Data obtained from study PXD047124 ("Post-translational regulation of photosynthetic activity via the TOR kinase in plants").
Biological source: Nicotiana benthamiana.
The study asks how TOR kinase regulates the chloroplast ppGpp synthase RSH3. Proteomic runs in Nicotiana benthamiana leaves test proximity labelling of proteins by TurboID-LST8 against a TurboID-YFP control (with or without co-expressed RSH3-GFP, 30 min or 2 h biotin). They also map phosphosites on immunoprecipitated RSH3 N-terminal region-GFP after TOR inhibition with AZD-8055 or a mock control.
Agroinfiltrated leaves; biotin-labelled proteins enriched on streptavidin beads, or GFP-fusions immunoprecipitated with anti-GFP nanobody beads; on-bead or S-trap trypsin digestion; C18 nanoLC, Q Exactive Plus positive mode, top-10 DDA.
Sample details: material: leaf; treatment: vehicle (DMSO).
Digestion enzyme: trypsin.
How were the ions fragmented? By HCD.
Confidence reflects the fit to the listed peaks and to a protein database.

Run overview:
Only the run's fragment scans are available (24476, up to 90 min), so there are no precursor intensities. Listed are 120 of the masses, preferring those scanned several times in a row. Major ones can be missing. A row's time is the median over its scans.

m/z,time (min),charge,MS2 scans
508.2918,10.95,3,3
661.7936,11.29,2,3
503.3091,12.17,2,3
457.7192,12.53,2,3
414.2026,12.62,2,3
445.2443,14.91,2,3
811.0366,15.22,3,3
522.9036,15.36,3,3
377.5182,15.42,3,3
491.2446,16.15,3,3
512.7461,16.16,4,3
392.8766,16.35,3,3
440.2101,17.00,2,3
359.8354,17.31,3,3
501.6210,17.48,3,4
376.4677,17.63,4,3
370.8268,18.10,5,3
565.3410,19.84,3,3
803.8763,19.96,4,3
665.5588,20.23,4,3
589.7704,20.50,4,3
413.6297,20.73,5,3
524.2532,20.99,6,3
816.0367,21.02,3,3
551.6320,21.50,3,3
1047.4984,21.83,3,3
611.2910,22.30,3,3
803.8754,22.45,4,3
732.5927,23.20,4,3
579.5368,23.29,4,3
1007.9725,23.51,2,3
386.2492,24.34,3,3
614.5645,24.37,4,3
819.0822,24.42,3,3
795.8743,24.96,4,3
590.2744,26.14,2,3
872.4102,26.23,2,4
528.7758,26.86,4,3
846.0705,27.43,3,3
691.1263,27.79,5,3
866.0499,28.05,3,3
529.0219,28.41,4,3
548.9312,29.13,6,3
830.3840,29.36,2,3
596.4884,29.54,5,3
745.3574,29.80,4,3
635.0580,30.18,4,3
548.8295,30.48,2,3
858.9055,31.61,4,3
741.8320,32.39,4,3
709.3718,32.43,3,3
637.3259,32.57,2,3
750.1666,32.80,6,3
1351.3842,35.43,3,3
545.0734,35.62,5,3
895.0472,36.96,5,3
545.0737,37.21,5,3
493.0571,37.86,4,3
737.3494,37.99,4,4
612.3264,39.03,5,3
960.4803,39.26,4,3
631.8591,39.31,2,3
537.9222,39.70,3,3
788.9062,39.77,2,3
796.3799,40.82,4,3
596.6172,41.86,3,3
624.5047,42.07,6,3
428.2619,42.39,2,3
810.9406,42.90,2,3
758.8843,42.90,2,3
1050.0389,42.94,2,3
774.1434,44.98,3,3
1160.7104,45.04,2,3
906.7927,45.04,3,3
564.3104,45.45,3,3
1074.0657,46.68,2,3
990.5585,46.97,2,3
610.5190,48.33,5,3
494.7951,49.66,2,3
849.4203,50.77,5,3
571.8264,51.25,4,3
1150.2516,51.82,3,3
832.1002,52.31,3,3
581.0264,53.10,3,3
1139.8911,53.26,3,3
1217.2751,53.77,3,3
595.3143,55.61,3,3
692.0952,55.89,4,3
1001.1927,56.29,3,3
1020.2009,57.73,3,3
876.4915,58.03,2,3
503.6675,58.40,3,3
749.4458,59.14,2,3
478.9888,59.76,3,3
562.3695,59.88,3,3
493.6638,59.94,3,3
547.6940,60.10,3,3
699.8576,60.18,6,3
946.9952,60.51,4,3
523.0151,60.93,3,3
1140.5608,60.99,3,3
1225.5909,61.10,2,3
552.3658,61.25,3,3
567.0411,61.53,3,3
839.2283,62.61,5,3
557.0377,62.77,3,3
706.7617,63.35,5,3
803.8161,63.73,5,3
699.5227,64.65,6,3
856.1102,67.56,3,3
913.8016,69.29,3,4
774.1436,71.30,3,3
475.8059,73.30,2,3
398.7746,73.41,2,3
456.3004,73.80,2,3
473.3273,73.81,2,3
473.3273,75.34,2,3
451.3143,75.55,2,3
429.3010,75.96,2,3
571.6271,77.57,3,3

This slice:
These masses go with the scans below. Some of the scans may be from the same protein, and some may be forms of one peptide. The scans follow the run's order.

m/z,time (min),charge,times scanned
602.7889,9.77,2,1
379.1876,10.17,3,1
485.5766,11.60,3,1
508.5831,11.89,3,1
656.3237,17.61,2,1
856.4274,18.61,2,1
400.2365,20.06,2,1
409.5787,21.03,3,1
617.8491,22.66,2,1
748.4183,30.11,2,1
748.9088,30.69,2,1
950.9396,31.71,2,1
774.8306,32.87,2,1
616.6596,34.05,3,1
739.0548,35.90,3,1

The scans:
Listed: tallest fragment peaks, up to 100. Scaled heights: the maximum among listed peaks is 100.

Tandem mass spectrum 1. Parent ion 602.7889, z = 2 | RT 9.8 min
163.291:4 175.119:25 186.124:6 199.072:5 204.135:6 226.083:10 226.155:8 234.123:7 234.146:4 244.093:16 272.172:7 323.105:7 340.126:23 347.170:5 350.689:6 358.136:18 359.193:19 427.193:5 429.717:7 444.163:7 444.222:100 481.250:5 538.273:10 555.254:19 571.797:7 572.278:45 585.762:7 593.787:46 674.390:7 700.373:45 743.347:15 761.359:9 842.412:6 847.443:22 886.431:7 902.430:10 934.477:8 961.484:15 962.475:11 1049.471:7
Fragment annotation: 175.119 [y1+]; 347.170 [y3+]; 444.222 [y4+]; 572.278 [y5+]; 700.373 [y6+]; 350.689 [y6++]; 847.443 [y7+]; 961.484 [y8+]; 481.250 [y8++]; 538.273 [y9++]; 244.093 [b2+]; 358.136 [b3+]; 761.359 [b6+]; 427.193 [y4-NH3+]; 555.254 [y5-NH3+]; 226.083 [b2-H2O+]; 340.126 [b3-H2O+]; 743.347 [b6-H2O+]; 593.787 [precursor-H2O++]
Leading candidate: ENNFKQPGDR (0.99)
From: Catalase (CAT1, C6FFS2, Nicotiana benthamiana)

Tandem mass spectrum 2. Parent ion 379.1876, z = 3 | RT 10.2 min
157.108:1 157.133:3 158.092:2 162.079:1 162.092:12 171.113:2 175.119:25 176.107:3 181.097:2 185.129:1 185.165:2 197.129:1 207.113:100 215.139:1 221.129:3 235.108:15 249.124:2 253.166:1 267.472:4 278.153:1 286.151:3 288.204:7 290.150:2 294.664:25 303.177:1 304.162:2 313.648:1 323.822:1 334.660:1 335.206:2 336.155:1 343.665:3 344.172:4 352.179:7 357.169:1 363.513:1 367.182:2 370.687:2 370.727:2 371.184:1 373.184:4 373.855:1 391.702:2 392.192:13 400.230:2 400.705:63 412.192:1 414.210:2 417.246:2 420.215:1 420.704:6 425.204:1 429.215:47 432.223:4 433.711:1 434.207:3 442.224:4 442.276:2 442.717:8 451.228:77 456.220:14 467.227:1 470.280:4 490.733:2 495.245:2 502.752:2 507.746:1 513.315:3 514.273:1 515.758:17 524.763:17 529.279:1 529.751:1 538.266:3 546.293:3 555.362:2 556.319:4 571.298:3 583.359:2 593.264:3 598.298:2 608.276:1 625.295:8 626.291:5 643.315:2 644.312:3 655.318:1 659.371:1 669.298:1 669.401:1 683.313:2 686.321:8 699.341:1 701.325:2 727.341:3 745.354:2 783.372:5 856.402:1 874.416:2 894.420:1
Fragment annotation: 175.119 [y1+]; 304.162 [y2+]; 432.223 [y3+]; 294.664 [y4++]; 352.179 [y5++]; 400.705 [y6++]; 267.472 [y6+++]; 451.228 [y7++]; 524.763 [y8++]; 235.108 [b2+]; 336.155 [b3+]; 157.108 [y1-H2O+]; 158.092 [y1-NH3+]; 286.151 [y2-H2O+]; 414.210 [y3-H2O+]; 571.298 [y4-NH3+]; 783.372 [y6-NH3+]; 391.702 [y6-H2O++]; 392.192 [y6-NH3++]; 442.224 [y7-H2O++]; 442.717 [y7-NH3++]; 515.758 [y8-H2O++]; 686.321 [b6-H2O+]; 343.665 [b6-H2O++]; 207.113 [a2+]; 373.184 [precursor-H2O+++]; 221.129 [internal FT-CO]; 249.124 [internal FT]; 626.291 [internal PDRQE]
Leading candidate: SFTPDRQER (0.99)
From: Catalase (CAT1, C6FFS2, Nicotiana benthamiana)

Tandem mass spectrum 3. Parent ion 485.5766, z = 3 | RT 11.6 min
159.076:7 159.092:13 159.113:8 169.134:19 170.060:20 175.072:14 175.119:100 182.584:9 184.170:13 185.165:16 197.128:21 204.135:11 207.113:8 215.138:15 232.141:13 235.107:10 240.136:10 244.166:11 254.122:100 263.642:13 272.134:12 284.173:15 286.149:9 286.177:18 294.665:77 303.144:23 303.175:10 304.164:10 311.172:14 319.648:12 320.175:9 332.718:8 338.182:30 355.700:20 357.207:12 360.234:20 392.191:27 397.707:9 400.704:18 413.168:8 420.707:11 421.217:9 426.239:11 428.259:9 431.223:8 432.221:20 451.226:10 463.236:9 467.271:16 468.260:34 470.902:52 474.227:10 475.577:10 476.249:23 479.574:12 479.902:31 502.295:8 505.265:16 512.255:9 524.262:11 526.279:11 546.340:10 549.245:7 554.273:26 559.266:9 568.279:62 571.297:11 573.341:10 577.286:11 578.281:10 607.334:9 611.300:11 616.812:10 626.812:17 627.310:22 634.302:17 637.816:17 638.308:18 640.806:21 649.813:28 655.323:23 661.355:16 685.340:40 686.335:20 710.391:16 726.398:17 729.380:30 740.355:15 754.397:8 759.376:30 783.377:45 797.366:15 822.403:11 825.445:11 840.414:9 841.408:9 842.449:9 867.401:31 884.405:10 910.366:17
Against scan 2, the neutral mass is about 319.17 Da heavier. Recurring here: that scan's y1+, y2+, y3+, y4++, y6++ and y7++. Shifted by that mass: scan 2's b2+ to 554.273 (b4+ here), b3+ to 655.323 (b5+ here).
Fragment annotation: 175.119 [y1+]; 304.164 [y2+]; 432.221 [y3+]; 294.665 [y4++]; 400.704 [y6++]; 451.226 [y7++]; 568.279 [y9++]; 431.223 [y10+++]; 320.175 [b2+]; 554.273 [b4+]; 655.323 [b5+]; 867.401 [b7+]; 512.255 [b8++]; 640.806 [b10++]; 286.149 [y2-H2O+]; 571.297 [y4-NH3+]; 685.340 [y5-H2O+]; 783.377 [y6-NH3+]; 392.191 [y6-NH3++]; 637.816 [y10-NH3++]; 303.144 [b2-NH3+]; 319.648 [b5-NH3++]; 526.279 [a4+]; 479.574 [precursor-H2O+++]; 479.902 [precursor-NH3+++]
Leading candidate: YRSFTPDRQER (0.99)
From: Catalase (CAT1, C6FFS2, Nicotiana benthamiana)

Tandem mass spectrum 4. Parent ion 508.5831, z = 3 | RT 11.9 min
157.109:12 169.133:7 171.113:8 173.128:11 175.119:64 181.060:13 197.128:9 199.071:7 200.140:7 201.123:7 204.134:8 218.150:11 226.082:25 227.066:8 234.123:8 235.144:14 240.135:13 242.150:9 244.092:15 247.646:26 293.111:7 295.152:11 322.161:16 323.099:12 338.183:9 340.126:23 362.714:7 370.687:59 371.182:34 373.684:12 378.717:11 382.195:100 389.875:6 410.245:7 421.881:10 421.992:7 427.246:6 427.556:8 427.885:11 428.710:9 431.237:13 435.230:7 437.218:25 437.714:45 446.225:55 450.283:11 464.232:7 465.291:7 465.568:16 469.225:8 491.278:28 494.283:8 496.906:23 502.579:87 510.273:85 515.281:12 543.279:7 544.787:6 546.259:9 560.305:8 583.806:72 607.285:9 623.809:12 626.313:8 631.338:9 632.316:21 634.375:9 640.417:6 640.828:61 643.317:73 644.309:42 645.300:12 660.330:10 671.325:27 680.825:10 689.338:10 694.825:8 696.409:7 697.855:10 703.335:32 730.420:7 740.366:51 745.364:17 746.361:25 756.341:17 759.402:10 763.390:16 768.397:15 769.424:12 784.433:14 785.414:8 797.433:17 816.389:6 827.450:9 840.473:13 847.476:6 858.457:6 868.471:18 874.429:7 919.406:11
Compared with scan 1, this peptide measures about 319.16 Da heavier. The peaks in common include that scan's b2+ and y1+. Shifted by that mass, divided by the ion's charge: scan 1's y4+ to 763.390 (y6+ here), y6++ to 510.273 (y8++ here), y8++ to 640.828 (y10++ here), y9++ to 697.855 (y11++ here).
Fragment annotation: 175.119 [y1+]; 338.183 [y2+]; 494.283 [y3+]; 247.646 [y3++]; 763.390 [y6+]; 382.195 [y6++]; 446.225 [y7++]; 510.273 [y8++]; 583.806 [y9++]; 640.828 [y10++]; 427.556 [y10+++]; 697.855 [y11++]; 465.568 [y11+++]; 244.092 [b2+]; 157.109 [y1-H2O+]; 746.361 [y6-NH3+]; 373.684 [y6-NH3++]; 437.218 [y7-H2O++]; 437.714 [y7-NH3++]; 632.316 [y10-NH3++]; 689.338 [y11-NH3++]; 226.082 [b2-H2O+]; 227.066 [b2-NH3+]; 340.126 [b3-H2O+]; 502.579 [precursor-H2O+++]
Leading candidate: ENNFKQPGDRYR (0.99)
From: Catalase (CAT1, C6FFS2, Nicotiana benthamiana)

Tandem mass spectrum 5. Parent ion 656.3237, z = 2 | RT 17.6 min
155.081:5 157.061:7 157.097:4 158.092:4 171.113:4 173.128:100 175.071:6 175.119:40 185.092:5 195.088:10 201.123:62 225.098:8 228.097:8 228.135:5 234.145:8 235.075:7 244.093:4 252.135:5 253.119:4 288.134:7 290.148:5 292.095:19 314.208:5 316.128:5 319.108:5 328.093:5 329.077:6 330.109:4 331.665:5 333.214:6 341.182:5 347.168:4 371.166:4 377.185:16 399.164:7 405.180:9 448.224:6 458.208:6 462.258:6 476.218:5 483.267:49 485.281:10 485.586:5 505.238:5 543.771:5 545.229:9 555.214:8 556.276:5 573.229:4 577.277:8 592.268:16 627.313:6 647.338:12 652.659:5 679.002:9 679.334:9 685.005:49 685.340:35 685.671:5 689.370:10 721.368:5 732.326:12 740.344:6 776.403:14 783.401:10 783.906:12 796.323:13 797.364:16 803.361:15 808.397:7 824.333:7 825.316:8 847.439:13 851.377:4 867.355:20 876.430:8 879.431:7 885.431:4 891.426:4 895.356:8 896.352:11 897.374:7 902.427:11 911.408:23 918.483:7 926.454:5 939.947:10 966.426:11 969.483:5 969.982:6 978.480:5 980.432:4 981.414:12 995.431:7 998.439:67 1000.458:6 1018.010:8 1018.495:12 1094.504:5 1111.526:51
Fragment annotation: 234.145 [y2+]; 333.214 [y3+]; 462.258 [y4+]; 577.277 [y5+]; 740.344 [y6+]; 797.364 [y7+]; 911.408 [y8+]; 998.439 [y9+]; 1111.526 [y10+]; 556.276 [y10++]; 201.123 [b2+]; 314.208 [b3+]; 980.432 [y9-H2O+]; 981.414 [y9-NH3+]; 1094.504 [y10-NH3+]; 173.128 [a2+]
Leading candidate: TVISNGYDEVSK (0.99)
From: Suppressor of mec-8 and unc-52 protein homolog 2 isoform X1 (LOC104233325, A0A1U7XDI3, Nicotiana sylvestris)

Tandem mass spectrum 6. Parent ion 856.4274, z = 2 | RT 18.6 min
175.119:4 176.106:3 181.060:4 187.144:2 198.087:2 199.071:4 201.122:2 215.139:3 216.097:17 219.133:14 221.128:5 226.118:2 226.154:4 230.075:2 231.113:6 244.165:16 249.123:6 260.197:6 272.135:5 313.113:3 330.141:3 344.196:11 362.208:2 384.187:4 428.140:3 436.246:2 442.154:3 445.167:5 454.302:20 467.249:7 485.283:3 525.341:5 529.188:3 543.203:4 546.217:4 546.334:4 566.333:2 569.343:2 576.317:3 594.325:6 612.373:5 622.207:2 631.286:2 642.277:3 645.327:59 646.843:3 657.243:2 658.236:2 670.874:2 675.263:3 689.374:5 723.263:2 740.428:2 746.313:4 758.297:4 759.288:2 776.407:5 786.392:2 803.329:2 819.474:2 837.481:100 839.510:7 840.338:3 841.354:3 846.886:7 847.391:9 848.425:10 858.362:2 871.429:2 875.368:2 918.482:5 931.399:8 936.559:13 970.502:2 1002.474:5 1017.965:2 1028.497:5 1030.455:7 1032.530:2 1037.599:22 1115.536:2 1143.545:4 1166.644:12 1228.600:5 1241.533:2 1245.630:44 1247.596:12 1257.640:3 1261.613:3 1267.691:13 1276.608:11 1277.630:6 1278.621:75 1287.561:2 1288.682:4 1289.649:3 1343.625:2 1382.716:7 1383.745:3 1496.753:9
Fragment annotation: 244.165 [y2+]; 454.302 [y4+]; 525.341 [y5+]; 612.373 [y6+]; 740.428 [y7+]; 837.481 [y8+]; 936.559 [y9+]; 1037.599 [y10+]; 1166.644 [y11+]; 1267.691 [y12+]; 1382.716 [y13+]; 1496.753 [y14+]; 216.097 [b2+]; 330.141 [b3+]; 445.167 [b4+]; 546.217 [b5+]; 675.263 [b6+]; 875.368 [b8+]; 226.154 [y2-H2O+]; 819.474 [y8-H2O+]; 198.087 [b2-H2O+]; 199.071 [b2-NH3+]; 313.113 [b3-NH3+]; 428.140 [b4-NH3+]; 529.188 [b5-NH3+]; 657.243 [b6-H2O+]; 658.236 [b6-NH3+]; 758.297 [b7-H2O+]; 759.288 [b7-NH3+]; 1241.533 [b12-NH3+]; 384.187 [internal PQSA]; 594.325 [internal PQSAPL]
Leading candidate: SQNDTETVPQSAPLPK (0.99)
From: Suppressor of mec-8 and unc-52 protein homolog 2 isoform X1 (LOC104233325, A0A1U7XDI3, Nicotiana sylvestris)

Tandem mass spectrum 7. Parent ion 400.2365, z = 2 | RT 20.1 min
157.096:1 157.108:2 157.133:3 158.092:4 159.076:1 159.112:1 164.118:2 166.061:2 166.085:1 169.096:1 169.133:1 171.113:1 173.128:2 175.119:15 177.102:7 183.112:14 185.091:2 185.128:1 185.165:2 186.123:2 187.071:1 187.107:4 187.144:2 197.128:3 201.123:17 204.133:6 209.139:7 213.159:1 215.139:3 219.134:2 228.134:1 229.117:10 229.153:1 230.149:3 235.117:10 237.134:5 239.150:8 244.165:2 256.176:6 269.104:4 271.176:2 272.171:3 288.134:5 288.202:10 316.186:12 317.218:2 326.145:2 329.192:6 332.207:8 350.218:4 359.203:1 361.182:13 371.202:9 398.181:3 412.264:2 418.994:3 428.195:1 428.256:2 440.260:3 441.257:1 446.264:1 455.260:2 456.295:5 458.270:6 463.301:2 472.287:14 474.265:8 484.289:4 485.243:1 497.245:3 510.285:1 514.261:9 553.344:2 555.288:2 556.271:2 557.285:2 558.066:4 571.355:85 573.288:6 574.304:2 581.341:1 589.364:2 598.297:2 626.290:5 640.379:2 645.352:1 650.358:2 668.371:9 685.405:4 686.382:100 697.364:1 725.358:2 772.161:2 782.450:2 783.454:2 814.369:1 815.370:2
Fragment annotation: 219.134 [y2+]; 316.186 [y3+]; 472.287 [y4+]; 571.355 [y5+]; 686.382 [y6+]; 229.117 [b2+]; 484.289 [b4+]; 581.341 [b5+]; 668.371 [b6+]; 455.260 [y4-NH3+]; 228.134 [y4-NH3++]; 553.344 [y5-H2O+]; 650.358 [b6-H2O+]; 201.123 [a2+]; 456.295 [a4+]; 640.379 [a6+]; 157.096 [internal PS-CO]; 185.091 [internal PS]; 256.176 [internal VR]; 371.202 [internal N[+0.9840]VR]; 440.260 [internal VRPS]
Leading candidate: LN[+0.9840]VRPSI (0.99)
From: Catalase (CAT1, C6FFS2, Nicotiana benthamiana)

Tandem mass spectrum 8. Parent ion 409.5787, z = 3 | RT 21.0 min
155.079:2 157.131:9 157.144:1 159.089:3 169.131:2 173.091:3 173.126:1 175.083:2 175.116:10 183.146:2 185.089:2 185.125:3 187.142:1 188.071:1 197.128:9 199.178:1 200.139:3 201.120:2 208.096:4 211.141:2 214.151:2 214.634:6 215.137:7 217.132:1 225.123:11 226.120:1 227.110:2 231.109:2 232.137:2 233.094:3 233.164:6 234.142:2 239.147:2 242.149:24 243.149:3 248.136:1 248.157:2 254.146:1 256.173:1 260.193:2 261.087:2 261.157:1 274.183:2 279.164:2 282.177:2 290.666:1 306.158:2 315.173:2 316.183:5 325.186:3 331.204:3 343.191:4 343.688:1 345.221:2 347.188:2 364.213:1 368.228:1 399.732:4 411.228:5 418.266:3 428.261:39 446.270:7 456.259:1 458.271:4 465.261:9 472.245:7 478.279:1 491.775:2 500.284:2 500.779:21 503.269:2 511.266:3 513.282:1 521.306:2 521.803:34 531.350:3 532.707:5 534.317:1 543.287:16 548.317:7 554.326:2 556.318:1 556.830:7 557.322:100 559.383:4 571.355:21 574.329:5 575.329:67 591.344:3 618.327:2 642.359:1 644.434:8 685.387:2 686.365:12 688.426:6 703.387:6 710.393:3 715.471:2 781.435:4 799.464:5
Fragment annotation: 316.183 [y3+]; 571.355 [y5+]; 799.464 [y7+]; 521.803 [y9++]; 557.322 [y10++]; 185.125 [b2+]; 428.261 [b4+]; 214.634 [b4++]; 548.317 [b10++]; 201.120 [y2-H2O+]; 554.326 [y5-NH3+]; 254.146 [b3-H2O+]; 157.131 [a2+]
Leading candidate: LASRLN[+0.9840]VRPSI (0.95)
From: Catalase (CAT1, C6FFS2, Nicotiana benthamiana)

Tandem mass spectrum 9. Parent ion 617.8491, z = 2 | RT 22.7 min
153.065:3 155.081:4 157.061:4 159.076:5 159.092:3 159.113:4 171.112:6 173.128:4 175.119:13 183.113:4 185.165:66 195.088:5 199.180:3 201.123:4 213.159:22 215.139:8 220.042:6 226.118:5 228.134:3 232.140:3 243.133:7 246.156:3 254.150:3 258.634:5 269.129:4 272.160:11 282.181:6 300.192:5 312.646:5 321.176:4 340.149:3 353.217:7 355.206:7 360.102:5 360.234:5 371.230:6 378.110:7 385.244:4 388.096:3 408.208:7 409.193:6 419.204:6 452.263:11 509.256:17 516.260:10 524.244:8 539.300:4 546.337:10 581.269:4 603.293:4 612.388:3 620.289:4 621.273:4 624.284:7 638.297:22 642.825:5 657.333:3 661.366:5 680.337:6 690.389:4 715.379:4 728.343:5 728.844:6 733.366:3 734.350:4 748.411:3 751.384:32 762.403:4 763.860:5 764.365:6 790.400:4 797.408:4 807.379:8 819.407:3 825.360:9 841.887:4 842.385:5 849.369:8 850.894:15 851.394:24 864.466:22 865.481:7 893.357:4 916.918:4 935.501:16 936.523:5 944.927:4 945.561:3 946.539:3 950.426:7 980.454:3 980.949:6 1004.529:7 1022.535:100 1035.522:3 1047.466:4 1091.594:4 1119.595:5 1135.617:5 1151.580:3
Fragment annotation: 321.176 [y3+]; 408.208 [y4+]; 509.256 [y5+]; 638.297 [y6+]; 751.384 [y7+]; 864.466 [y8+]; 935.501 [y9+]; 1022.535 [y10+]; 1135.617 [y11+]; 213.159 [b2+]; 300.192 [b3+]; 371.230 [b4+]; 620.289 [y6-H2O+]; 621.273 [y6-NH3+]; 733.366 [y7-H2O+]; 734.350 [y7-NH3+]; 1004.529 [y10-H2O+]; 282.181 [b3-H2O+]; 353.217 [b4-H2O+]; 185.165 [a2+]; 159.076 [internal SA]; 173.128 [internal IS-CO]; 183.113 [internal IS-H2O]; 201.123 [internal IS]; 215.139 [internal LE-CO]; 243.133 [internal LE]; 254.150 [internal ISA-H2O]; 272.160 [internal ISA]; 385.244 [internal ISAL]
Leading candidate: VISALLETSSSK (0.99)
From: Pumilio homolog 24 (LOC107780977, A0AC58UVB9, Nicotiana tabacum)

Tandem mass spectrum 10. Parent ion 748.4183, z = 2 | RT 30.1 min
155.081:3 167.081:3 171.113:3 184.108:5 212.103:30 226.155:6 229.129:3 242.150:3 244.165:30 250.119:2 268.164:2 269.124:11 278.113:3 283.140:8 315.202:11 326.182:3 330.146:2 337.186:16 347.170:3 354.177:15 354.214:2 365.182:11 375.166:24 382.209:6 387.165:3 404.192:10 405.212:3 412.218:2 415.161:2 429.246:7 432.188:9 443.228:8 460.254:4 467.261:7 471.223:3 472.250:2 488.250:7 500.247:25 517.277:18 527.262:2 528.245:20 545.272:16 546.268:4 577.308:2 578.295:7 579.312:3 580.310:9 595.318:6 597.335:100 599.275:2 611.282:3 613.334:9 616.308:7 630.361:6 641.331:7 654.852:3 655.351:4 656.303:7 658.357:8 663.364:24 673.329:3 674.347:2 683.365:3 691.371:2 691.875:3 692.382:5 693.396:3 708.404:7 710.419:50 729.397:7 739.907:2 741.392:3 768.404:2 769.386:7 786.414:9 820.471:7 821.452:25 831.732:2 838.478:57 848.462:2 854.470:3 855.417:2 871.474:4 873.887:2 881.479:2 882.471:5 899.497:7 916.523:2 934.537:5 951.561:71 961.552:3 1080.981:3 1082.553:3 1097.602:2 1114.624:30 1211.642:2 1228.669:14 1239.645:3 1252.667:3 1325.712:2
Fragment annotation: 244.165 [y2+]; 315.202 [y3+]; 429.246 [y4+]; 597.335 [y6+]; 710.419 [y7+]; 838.478 [y8+]; 951.561 [y9+]; 1114.624 [y10+]; 1228.669 [y11+]; 1325.712 [y12+]; 663.364 [y12++]; 691.875 [y13++]; 171.113 [b2+]; 268.164 [b3+]; 382.209 [b4+]; 545.272 [b5+]; 658.357 [b6+]; 786.414 [b7+]; 899.497 [b8+]; 1252.667 [b12+]; 226.155 [y2-H2O+]; 412.218 [y4-NH3+]; 580.310 [y6-NH3+]; 693.396 [y7-NH3+]; 821.452 [y8-NH3+]; 934.537 [y9-NH3+]; 1097.602 [y10-NH3+]; 1211.642 [y11-NH3+]; 654.852 [y12-NH3++]; 683.365 [y13-NH3++]; 365.182 [b4-NH3+]; 527.262 [b5-H2O+]; 528.245 [b5-NH3+]; 641.331 [b6-NH3+]; 768.404 [b7-H2O+]; 769.386 [b7-NH3+]; 881.479 [b8-H2O+]; 882.471 [b8-NH3+]; 354.214 [a4+]; 517.277 [a5+]; 630.361 [a6+]; 739.907 [precursor-NH3++]; 155.081 [internal GP]; 184.108 [internal PN-CO]; 212.103 [internal PN]; 242.150 [internal LQ]; 250.119 [internal NY-CO]; 269.124 [internal GPN]; 278.113 [internal NY]; 283.140 [internal PAN]; 354.177 [internal PANA]; 375.166 [internal PNY]; 405.212 [internal YLQ]; 432.188 [internal GPNY]; 488.250 [internal PNYL]; 616.308 [internal PNYLQ]; 729.397 [internal PNYLQL]; 655.351 [y12-NH3++ M+1]
Leading candidate: LGPNYLQLPANAPK (0.99)
From: Catalase (CAT1, C6FFS2, Nicotiana benthamiana)

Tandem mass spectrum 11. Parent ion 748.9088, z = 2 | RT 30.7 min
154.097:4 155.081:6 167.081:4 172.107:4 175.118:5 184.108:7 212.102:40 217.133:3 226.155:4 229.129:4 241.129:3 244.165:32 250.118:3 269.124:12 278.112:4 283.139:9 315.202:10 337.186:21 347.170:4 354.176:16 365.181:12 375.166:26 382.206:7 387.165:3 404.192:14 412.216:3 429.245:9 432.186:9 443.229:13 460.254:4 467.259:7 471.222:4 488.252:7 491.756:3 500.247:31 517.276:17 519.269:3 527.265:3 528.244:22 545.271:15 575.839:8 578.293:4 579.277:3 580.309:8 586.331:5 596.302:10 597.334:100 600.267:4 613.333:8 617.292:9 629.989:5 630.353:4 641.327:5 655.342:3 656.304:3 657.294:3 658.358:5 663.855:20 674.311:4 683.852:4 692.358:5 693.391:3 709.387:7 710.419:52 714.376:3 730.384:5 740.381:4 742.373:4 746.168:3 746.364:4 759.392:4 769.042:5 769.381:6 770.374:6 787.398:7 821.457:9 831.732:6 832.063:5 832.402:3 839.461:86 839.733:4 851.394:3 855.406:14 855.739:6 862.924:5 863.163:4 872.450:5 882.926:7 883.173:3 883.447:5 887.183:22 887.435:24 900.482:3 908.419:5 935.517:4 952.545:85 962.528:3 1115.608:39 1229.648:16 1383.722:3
Compared with scan 10, this peptide measures about 0.98 Da heavier. Shared peaks include scan 10's b4+, b5+, b6+, y2+, y3+, y4+, y6+ and y7+. Shifted by that mass: that scan's b7+ to 787.398, b8+ to 900.482, y8+ to 839.461, y9+ to 952.545, y10+ to 1115.608.
Fragment annotation: 244.165 [y2+]; 315.202 [y3+]; 429.245 [y4+]; 597.334 [y6+]; 710.419 [y7+]; 839.461 [y8+]; 952.545 [y9+]; 1115.608 [y10+]; 1229.648 [y11+]; 663.855 [y12++]; 1383.722 [y13+]; 382.206 [b4+]; 545.271 [b5+]; 658.358 [b6+]; 787.398 [b7+]; 900.482 [b8+]; 226.155 [y2-H2O+]; 412.216 [y4-NH3+]; 580.309 [y6-NH3+]; 693.391 [y7-NH3+]; 935.517 [y9-NH3+]; 655.342 [y12-NH3++]; 683.852 [y13-NH3++]; 365.181 [b4-NH3+]; 527.265 [b5-H2O+]; 528.244 [b5-NH3+]; 641.327 [b6-NH3+]; 769.381 [b7-H2O+]; 770.374 [b7-NH3+]; 883.447 [b8-NH3+]; 517.276 [a5+]; 155.081 [internal GP]; 184.108 [internal PN-CO]; 212.102 [internal PN]; 250.118 [internal NY-CO]; 269.124 [internal GPN]; 278.112 [internal NY]; 283.139 [internal PAN]; 354.176 [internal PANA]; 375.166 [internal PNY]; 432.186 [internal GPNY]; 488.252 [internal PNYL]; 617.292 [internal PNYLQ[+0.9840]]
Leading candidate: LGPNYLQ[+0.9840]LPANAPK (0.99)
From: Catalase (CAT1, C6FFS2, Nicotiana benthamiana)

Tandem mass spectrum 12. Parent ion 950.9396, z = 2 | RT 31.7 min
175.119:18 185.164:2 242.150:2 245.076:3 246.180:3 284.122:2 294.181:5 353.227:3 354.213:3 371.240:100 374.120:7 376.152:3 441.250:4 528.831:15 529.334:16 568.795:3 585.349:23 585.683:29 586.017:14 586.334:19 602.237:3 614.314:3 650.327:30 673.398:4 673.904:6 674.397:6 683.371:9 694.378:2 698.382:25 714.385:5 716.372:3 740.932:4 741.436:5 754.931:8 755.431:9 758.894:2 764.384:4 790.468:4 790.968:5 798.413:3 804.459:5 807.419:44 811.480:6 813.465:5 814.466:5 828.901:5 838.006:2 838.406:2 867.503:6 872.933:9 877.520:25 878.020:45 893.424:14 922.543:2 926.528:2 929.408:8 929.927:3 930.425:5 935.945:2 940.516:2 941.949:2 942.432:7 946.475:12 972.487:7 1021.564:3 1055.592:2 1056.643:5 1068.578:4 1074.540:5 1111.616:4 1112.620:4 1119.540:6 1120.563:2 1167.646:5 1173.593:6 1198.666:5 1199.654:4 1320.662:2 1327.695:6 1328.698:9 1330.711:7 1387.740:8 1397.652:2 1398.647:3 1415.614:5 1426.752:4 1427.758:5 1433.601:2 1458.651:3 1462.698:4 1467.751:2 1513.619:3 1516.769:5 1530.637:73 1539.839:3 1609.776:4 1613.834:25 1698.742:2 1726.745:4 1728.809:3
Fragment annotation: 175.119 [y1+]; 371.240 [y3+]; 568.795 [y9++]; 650.327 [y10++]; 764.384 [y12++]; 828.901 [y13++]; 893.424 [y14++]; 245.076 [b2+]; 374.120 [b3+]; 1415.614 [b11+]; 1530.637 [b12+]; 1726.745 [b14+]; 353.227 [y3-H2O+]; 354.213 [y3-NH3+]; 972.487 [y8-NH3+]; 1397.652 [y11-NH3+]; 1513.619 [b12-NH3+]; 942.432 [precursor-NH3++]; 376.152 [internal YDP]; 1398.647 [y11-NH3+ M+1]
Leading candidate: DEEIDYFPSRYDPVR (0.99)
From: Catalase (CAT1, C6FFS2, Nicotiana benthamiana)

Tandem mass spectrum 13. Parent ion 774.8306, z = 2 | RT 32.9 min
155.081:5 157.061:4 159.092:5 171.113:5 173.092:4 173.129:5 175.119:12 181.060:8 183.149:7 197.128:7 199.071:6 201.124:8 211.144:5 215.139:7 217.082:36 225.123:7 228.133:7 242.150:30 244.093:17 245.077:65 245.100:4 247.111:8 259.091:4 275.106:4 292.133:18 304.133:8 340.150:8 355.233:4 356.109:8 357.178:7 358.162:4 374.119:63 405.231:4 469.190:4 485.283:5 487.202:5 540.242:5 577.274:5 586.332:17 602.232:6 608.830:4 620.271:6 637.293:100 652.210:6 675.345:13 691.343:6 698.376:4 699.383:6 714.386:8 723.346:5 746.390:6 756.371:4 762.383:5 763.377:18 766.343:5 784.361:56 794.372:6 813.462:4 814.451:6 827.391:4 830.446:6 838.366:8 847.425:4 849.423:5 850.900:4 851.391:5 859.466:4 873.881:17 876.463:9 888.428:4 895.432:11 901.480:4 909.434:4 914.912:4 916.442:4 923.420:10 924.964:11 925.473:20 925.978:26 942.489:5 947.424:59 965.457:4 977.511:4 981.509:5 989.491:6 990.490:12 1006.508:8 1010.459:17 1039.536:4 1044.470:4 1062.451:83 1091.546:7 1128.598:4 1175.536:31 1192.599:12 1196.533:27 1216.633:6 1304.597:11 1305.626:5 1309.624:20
Fragment annotation: 540.242 [y4+]; 637.293 [y5+]; 784.361 [y6+]; 947.424 [y7+]; 1062.451 [y8+]; 1175.536 [y9+]; 245.077 [b2+]; 374.119 [b3+]; 487.202 [b4+]; 602.232 [b5+]; 620.271 [y5-NH3+]; 766.343 [y6-H2O+]; 356.109 [b3-H2O+]; 469.190 [b4-H2O+]; 217.082 [a2+]; 259.091 [internal EE]; 340.150 [internal EID-H2O]; 358.162 [internal EID]
Leading candidate: DEEIDYFPSRYD (0.99)
From: Catalase (CAT1, C6FFS2, Nicotiana benthamiana)

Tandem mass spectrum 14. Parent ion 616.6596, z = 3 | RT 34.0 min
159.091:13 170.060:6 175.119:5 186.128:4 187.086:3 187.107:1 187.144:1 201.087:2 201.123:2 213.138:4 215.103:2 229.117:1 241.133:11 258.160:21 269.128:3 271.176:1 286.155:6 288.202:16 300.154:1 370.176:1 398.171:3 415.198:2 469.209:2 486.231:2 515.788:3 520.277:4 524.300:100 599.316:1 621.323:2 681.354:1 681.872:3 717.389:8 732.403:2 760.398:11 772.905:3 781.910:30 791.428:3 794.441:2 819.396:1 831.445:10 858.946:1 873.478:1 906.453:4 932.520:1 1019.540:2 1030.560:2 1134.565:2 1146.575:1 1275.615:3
Fragment annotation: 175.119 [y1+]; 288.202 [y2+]; 681.354 [y5+]; 794.441 [y6+]; 524.300 [y8++]; 681.872 [y11++]; 717.389 [y12++]; 781.910 [y13++]; 831.445 [y14++]; 286.155 [b2+]; 415.198 [b3+]; 486.231 [b4+]; 599.316 [b5+]; 271.176 [y2-NH3+]; 1030.560 [y8-NH3+]; 515.788 [y8-NH3++]; 772.905 [y13-H2O++]; 258.160 [a2+]; 201.087 [internal EA]; 201.123 [internal LS]; 229.117 [internal VE]; 300.154 [internal VEA]; 760.398 [internal PRITYE]; 159.091 [immonium W]
Leading candidate: WVEALSDPRITYEIR (0.99)
From: Catalase (CAT1, C6FFS2, Nicotiana benthamiana)

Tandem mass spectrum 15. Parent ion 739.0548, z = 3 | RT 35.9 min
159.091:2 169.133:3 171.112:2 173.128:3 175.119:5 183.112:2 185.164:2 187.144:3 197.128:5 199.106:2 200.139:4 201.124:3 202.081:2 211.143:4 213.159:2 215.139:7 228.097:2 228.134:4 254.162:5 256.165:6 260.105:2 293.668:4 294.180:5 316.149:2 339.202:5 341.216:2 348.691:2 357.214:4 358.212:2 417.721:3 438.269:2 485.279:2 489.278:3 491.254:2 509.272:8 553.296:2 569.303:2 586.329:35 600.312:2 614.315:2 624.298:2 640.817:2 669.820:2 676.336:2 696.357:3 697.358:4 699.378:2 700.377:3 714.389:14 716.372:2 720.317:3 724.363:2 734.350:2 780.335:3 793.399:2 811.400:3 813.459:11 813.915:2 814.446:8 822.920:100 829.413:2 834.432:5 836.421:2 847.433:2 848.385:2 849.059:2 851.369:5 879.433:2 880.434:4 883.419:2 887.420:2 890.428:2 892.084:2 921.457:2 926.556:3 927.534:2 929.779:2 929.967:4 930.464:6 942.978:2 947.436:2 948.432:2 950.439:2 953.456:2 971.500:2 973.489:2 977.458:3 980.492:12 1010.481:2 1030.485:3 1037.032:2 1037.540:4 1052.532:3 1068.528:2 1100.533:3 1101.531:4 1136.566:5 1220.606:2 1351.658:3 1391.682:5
Fragment annotation: 294.180 [y2+]; 183.112 [y3++]; 509.272 [y5+]; 624.298 [y6+]; 834.432 [y8+]; 417.721 [y8++]; 921.457 [y9+]; 1068.528 [y10+]; 1391.682 [y13+]; 822.920 [y15++]; 880.434 [y16++]; 929.967 [y17++]; 980.492 [y18++]; 1037.032 [y19++]; 256.165 [b3+]; 357.214 [b4+]; 491.254 [y5-H2O+]; 813.915 [y15-H2O++]; 339.202 [b4-H2O+]; 438.269 [b5-H2O+]; 553.296 [b6-H2O+]; 173.128 [internal TV-CO]; 187.144 [internal LT-CO]; 197.128 [internal LT-H2O]; 201.124 [internal TV]; 211.143 [internal PL]; 215.139 [internal LT]; 254.162 [internal PR]; 316.149 [internal TVD]; 930.464 [y17++ M+1]; 1037.540 [y19++ M+1]
Leading candidate: AALTVDPRPPEFSPLDSGAFK (0.99)
From: Single-stranded DNA-binding protein WHY1, chloroplastic-like (LOC104211055, A0A1U7UVY1, Nicotiana sylvestris)

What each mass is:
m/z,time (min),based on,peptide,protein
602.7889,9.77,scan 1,ENNFKQPGDR,CAT1
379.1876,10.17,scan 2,SFTPDRQER,CAT1
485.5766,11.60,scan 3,YRSFTPDRQER,CAT1
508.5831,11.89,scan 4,ENNFKQPGDRYR,CAT1
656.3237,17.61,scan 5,TVISNGYDEVSK,Suppressor of mec-8 and unc-52 protein homolog 2 isoform X1 (A0A1U7XDI3)
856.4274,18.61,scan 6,SQNDTETVPQSAPLPK,Suppressor of mec-8 and unc-52 protein homolog 2 isoform X1 (A0A1U7XDI3)
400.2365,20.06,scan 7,LN[+0.9840]VRPSI,CAT1
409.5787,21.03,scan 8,LASRLN[+0.9840]VRPSI,CAT1
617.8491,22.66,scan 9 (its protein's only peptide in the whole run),VISALLETSSSK,Pumilio homolog 24 (A0AC58UVB9) (rests on one peptide)
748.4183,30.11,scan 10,LGPNYLQLPANAPK,CAT1
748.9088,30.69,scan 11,LGPNYLQ[+0.9840]LPANAPK,CAT1
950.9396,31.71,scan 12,DEEIDYFPSRYDPVR,CAT1
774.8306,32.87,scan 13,DEEIDYFPSRYD,CAT1
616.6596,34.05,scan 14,WVEALSDPRITYEIR,CAT1
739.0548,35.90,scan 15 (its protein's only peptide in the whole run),AALTVDPRPPEFSPLDSGAFK,"Single-stranded DNA-binding protein WHY1, chloroplastic-like (A0A1U7UVY1) (rests on one peptide)"

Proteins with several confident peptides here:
- Scans 1, 2, 3, 4, 7, 8, 10, 11, 12, 13 and 14: 10 peptides of Catalase (CAT1, C6FFS2, Nicotiana benthamiana). These scans cover residues 356-369, 387-401, 425-445, 450-464 and 482-492 of its 492 residues.
- Scans 5 and 6: 2 peptides of Suppressor of mec-8 and unc-52 protein homolog 2 isoform X1 (LOC104233325, A0A1U7XDI3, Nicotiana sylvestris). These scans cover residues 233-244 and 250-265 of its 558 residues.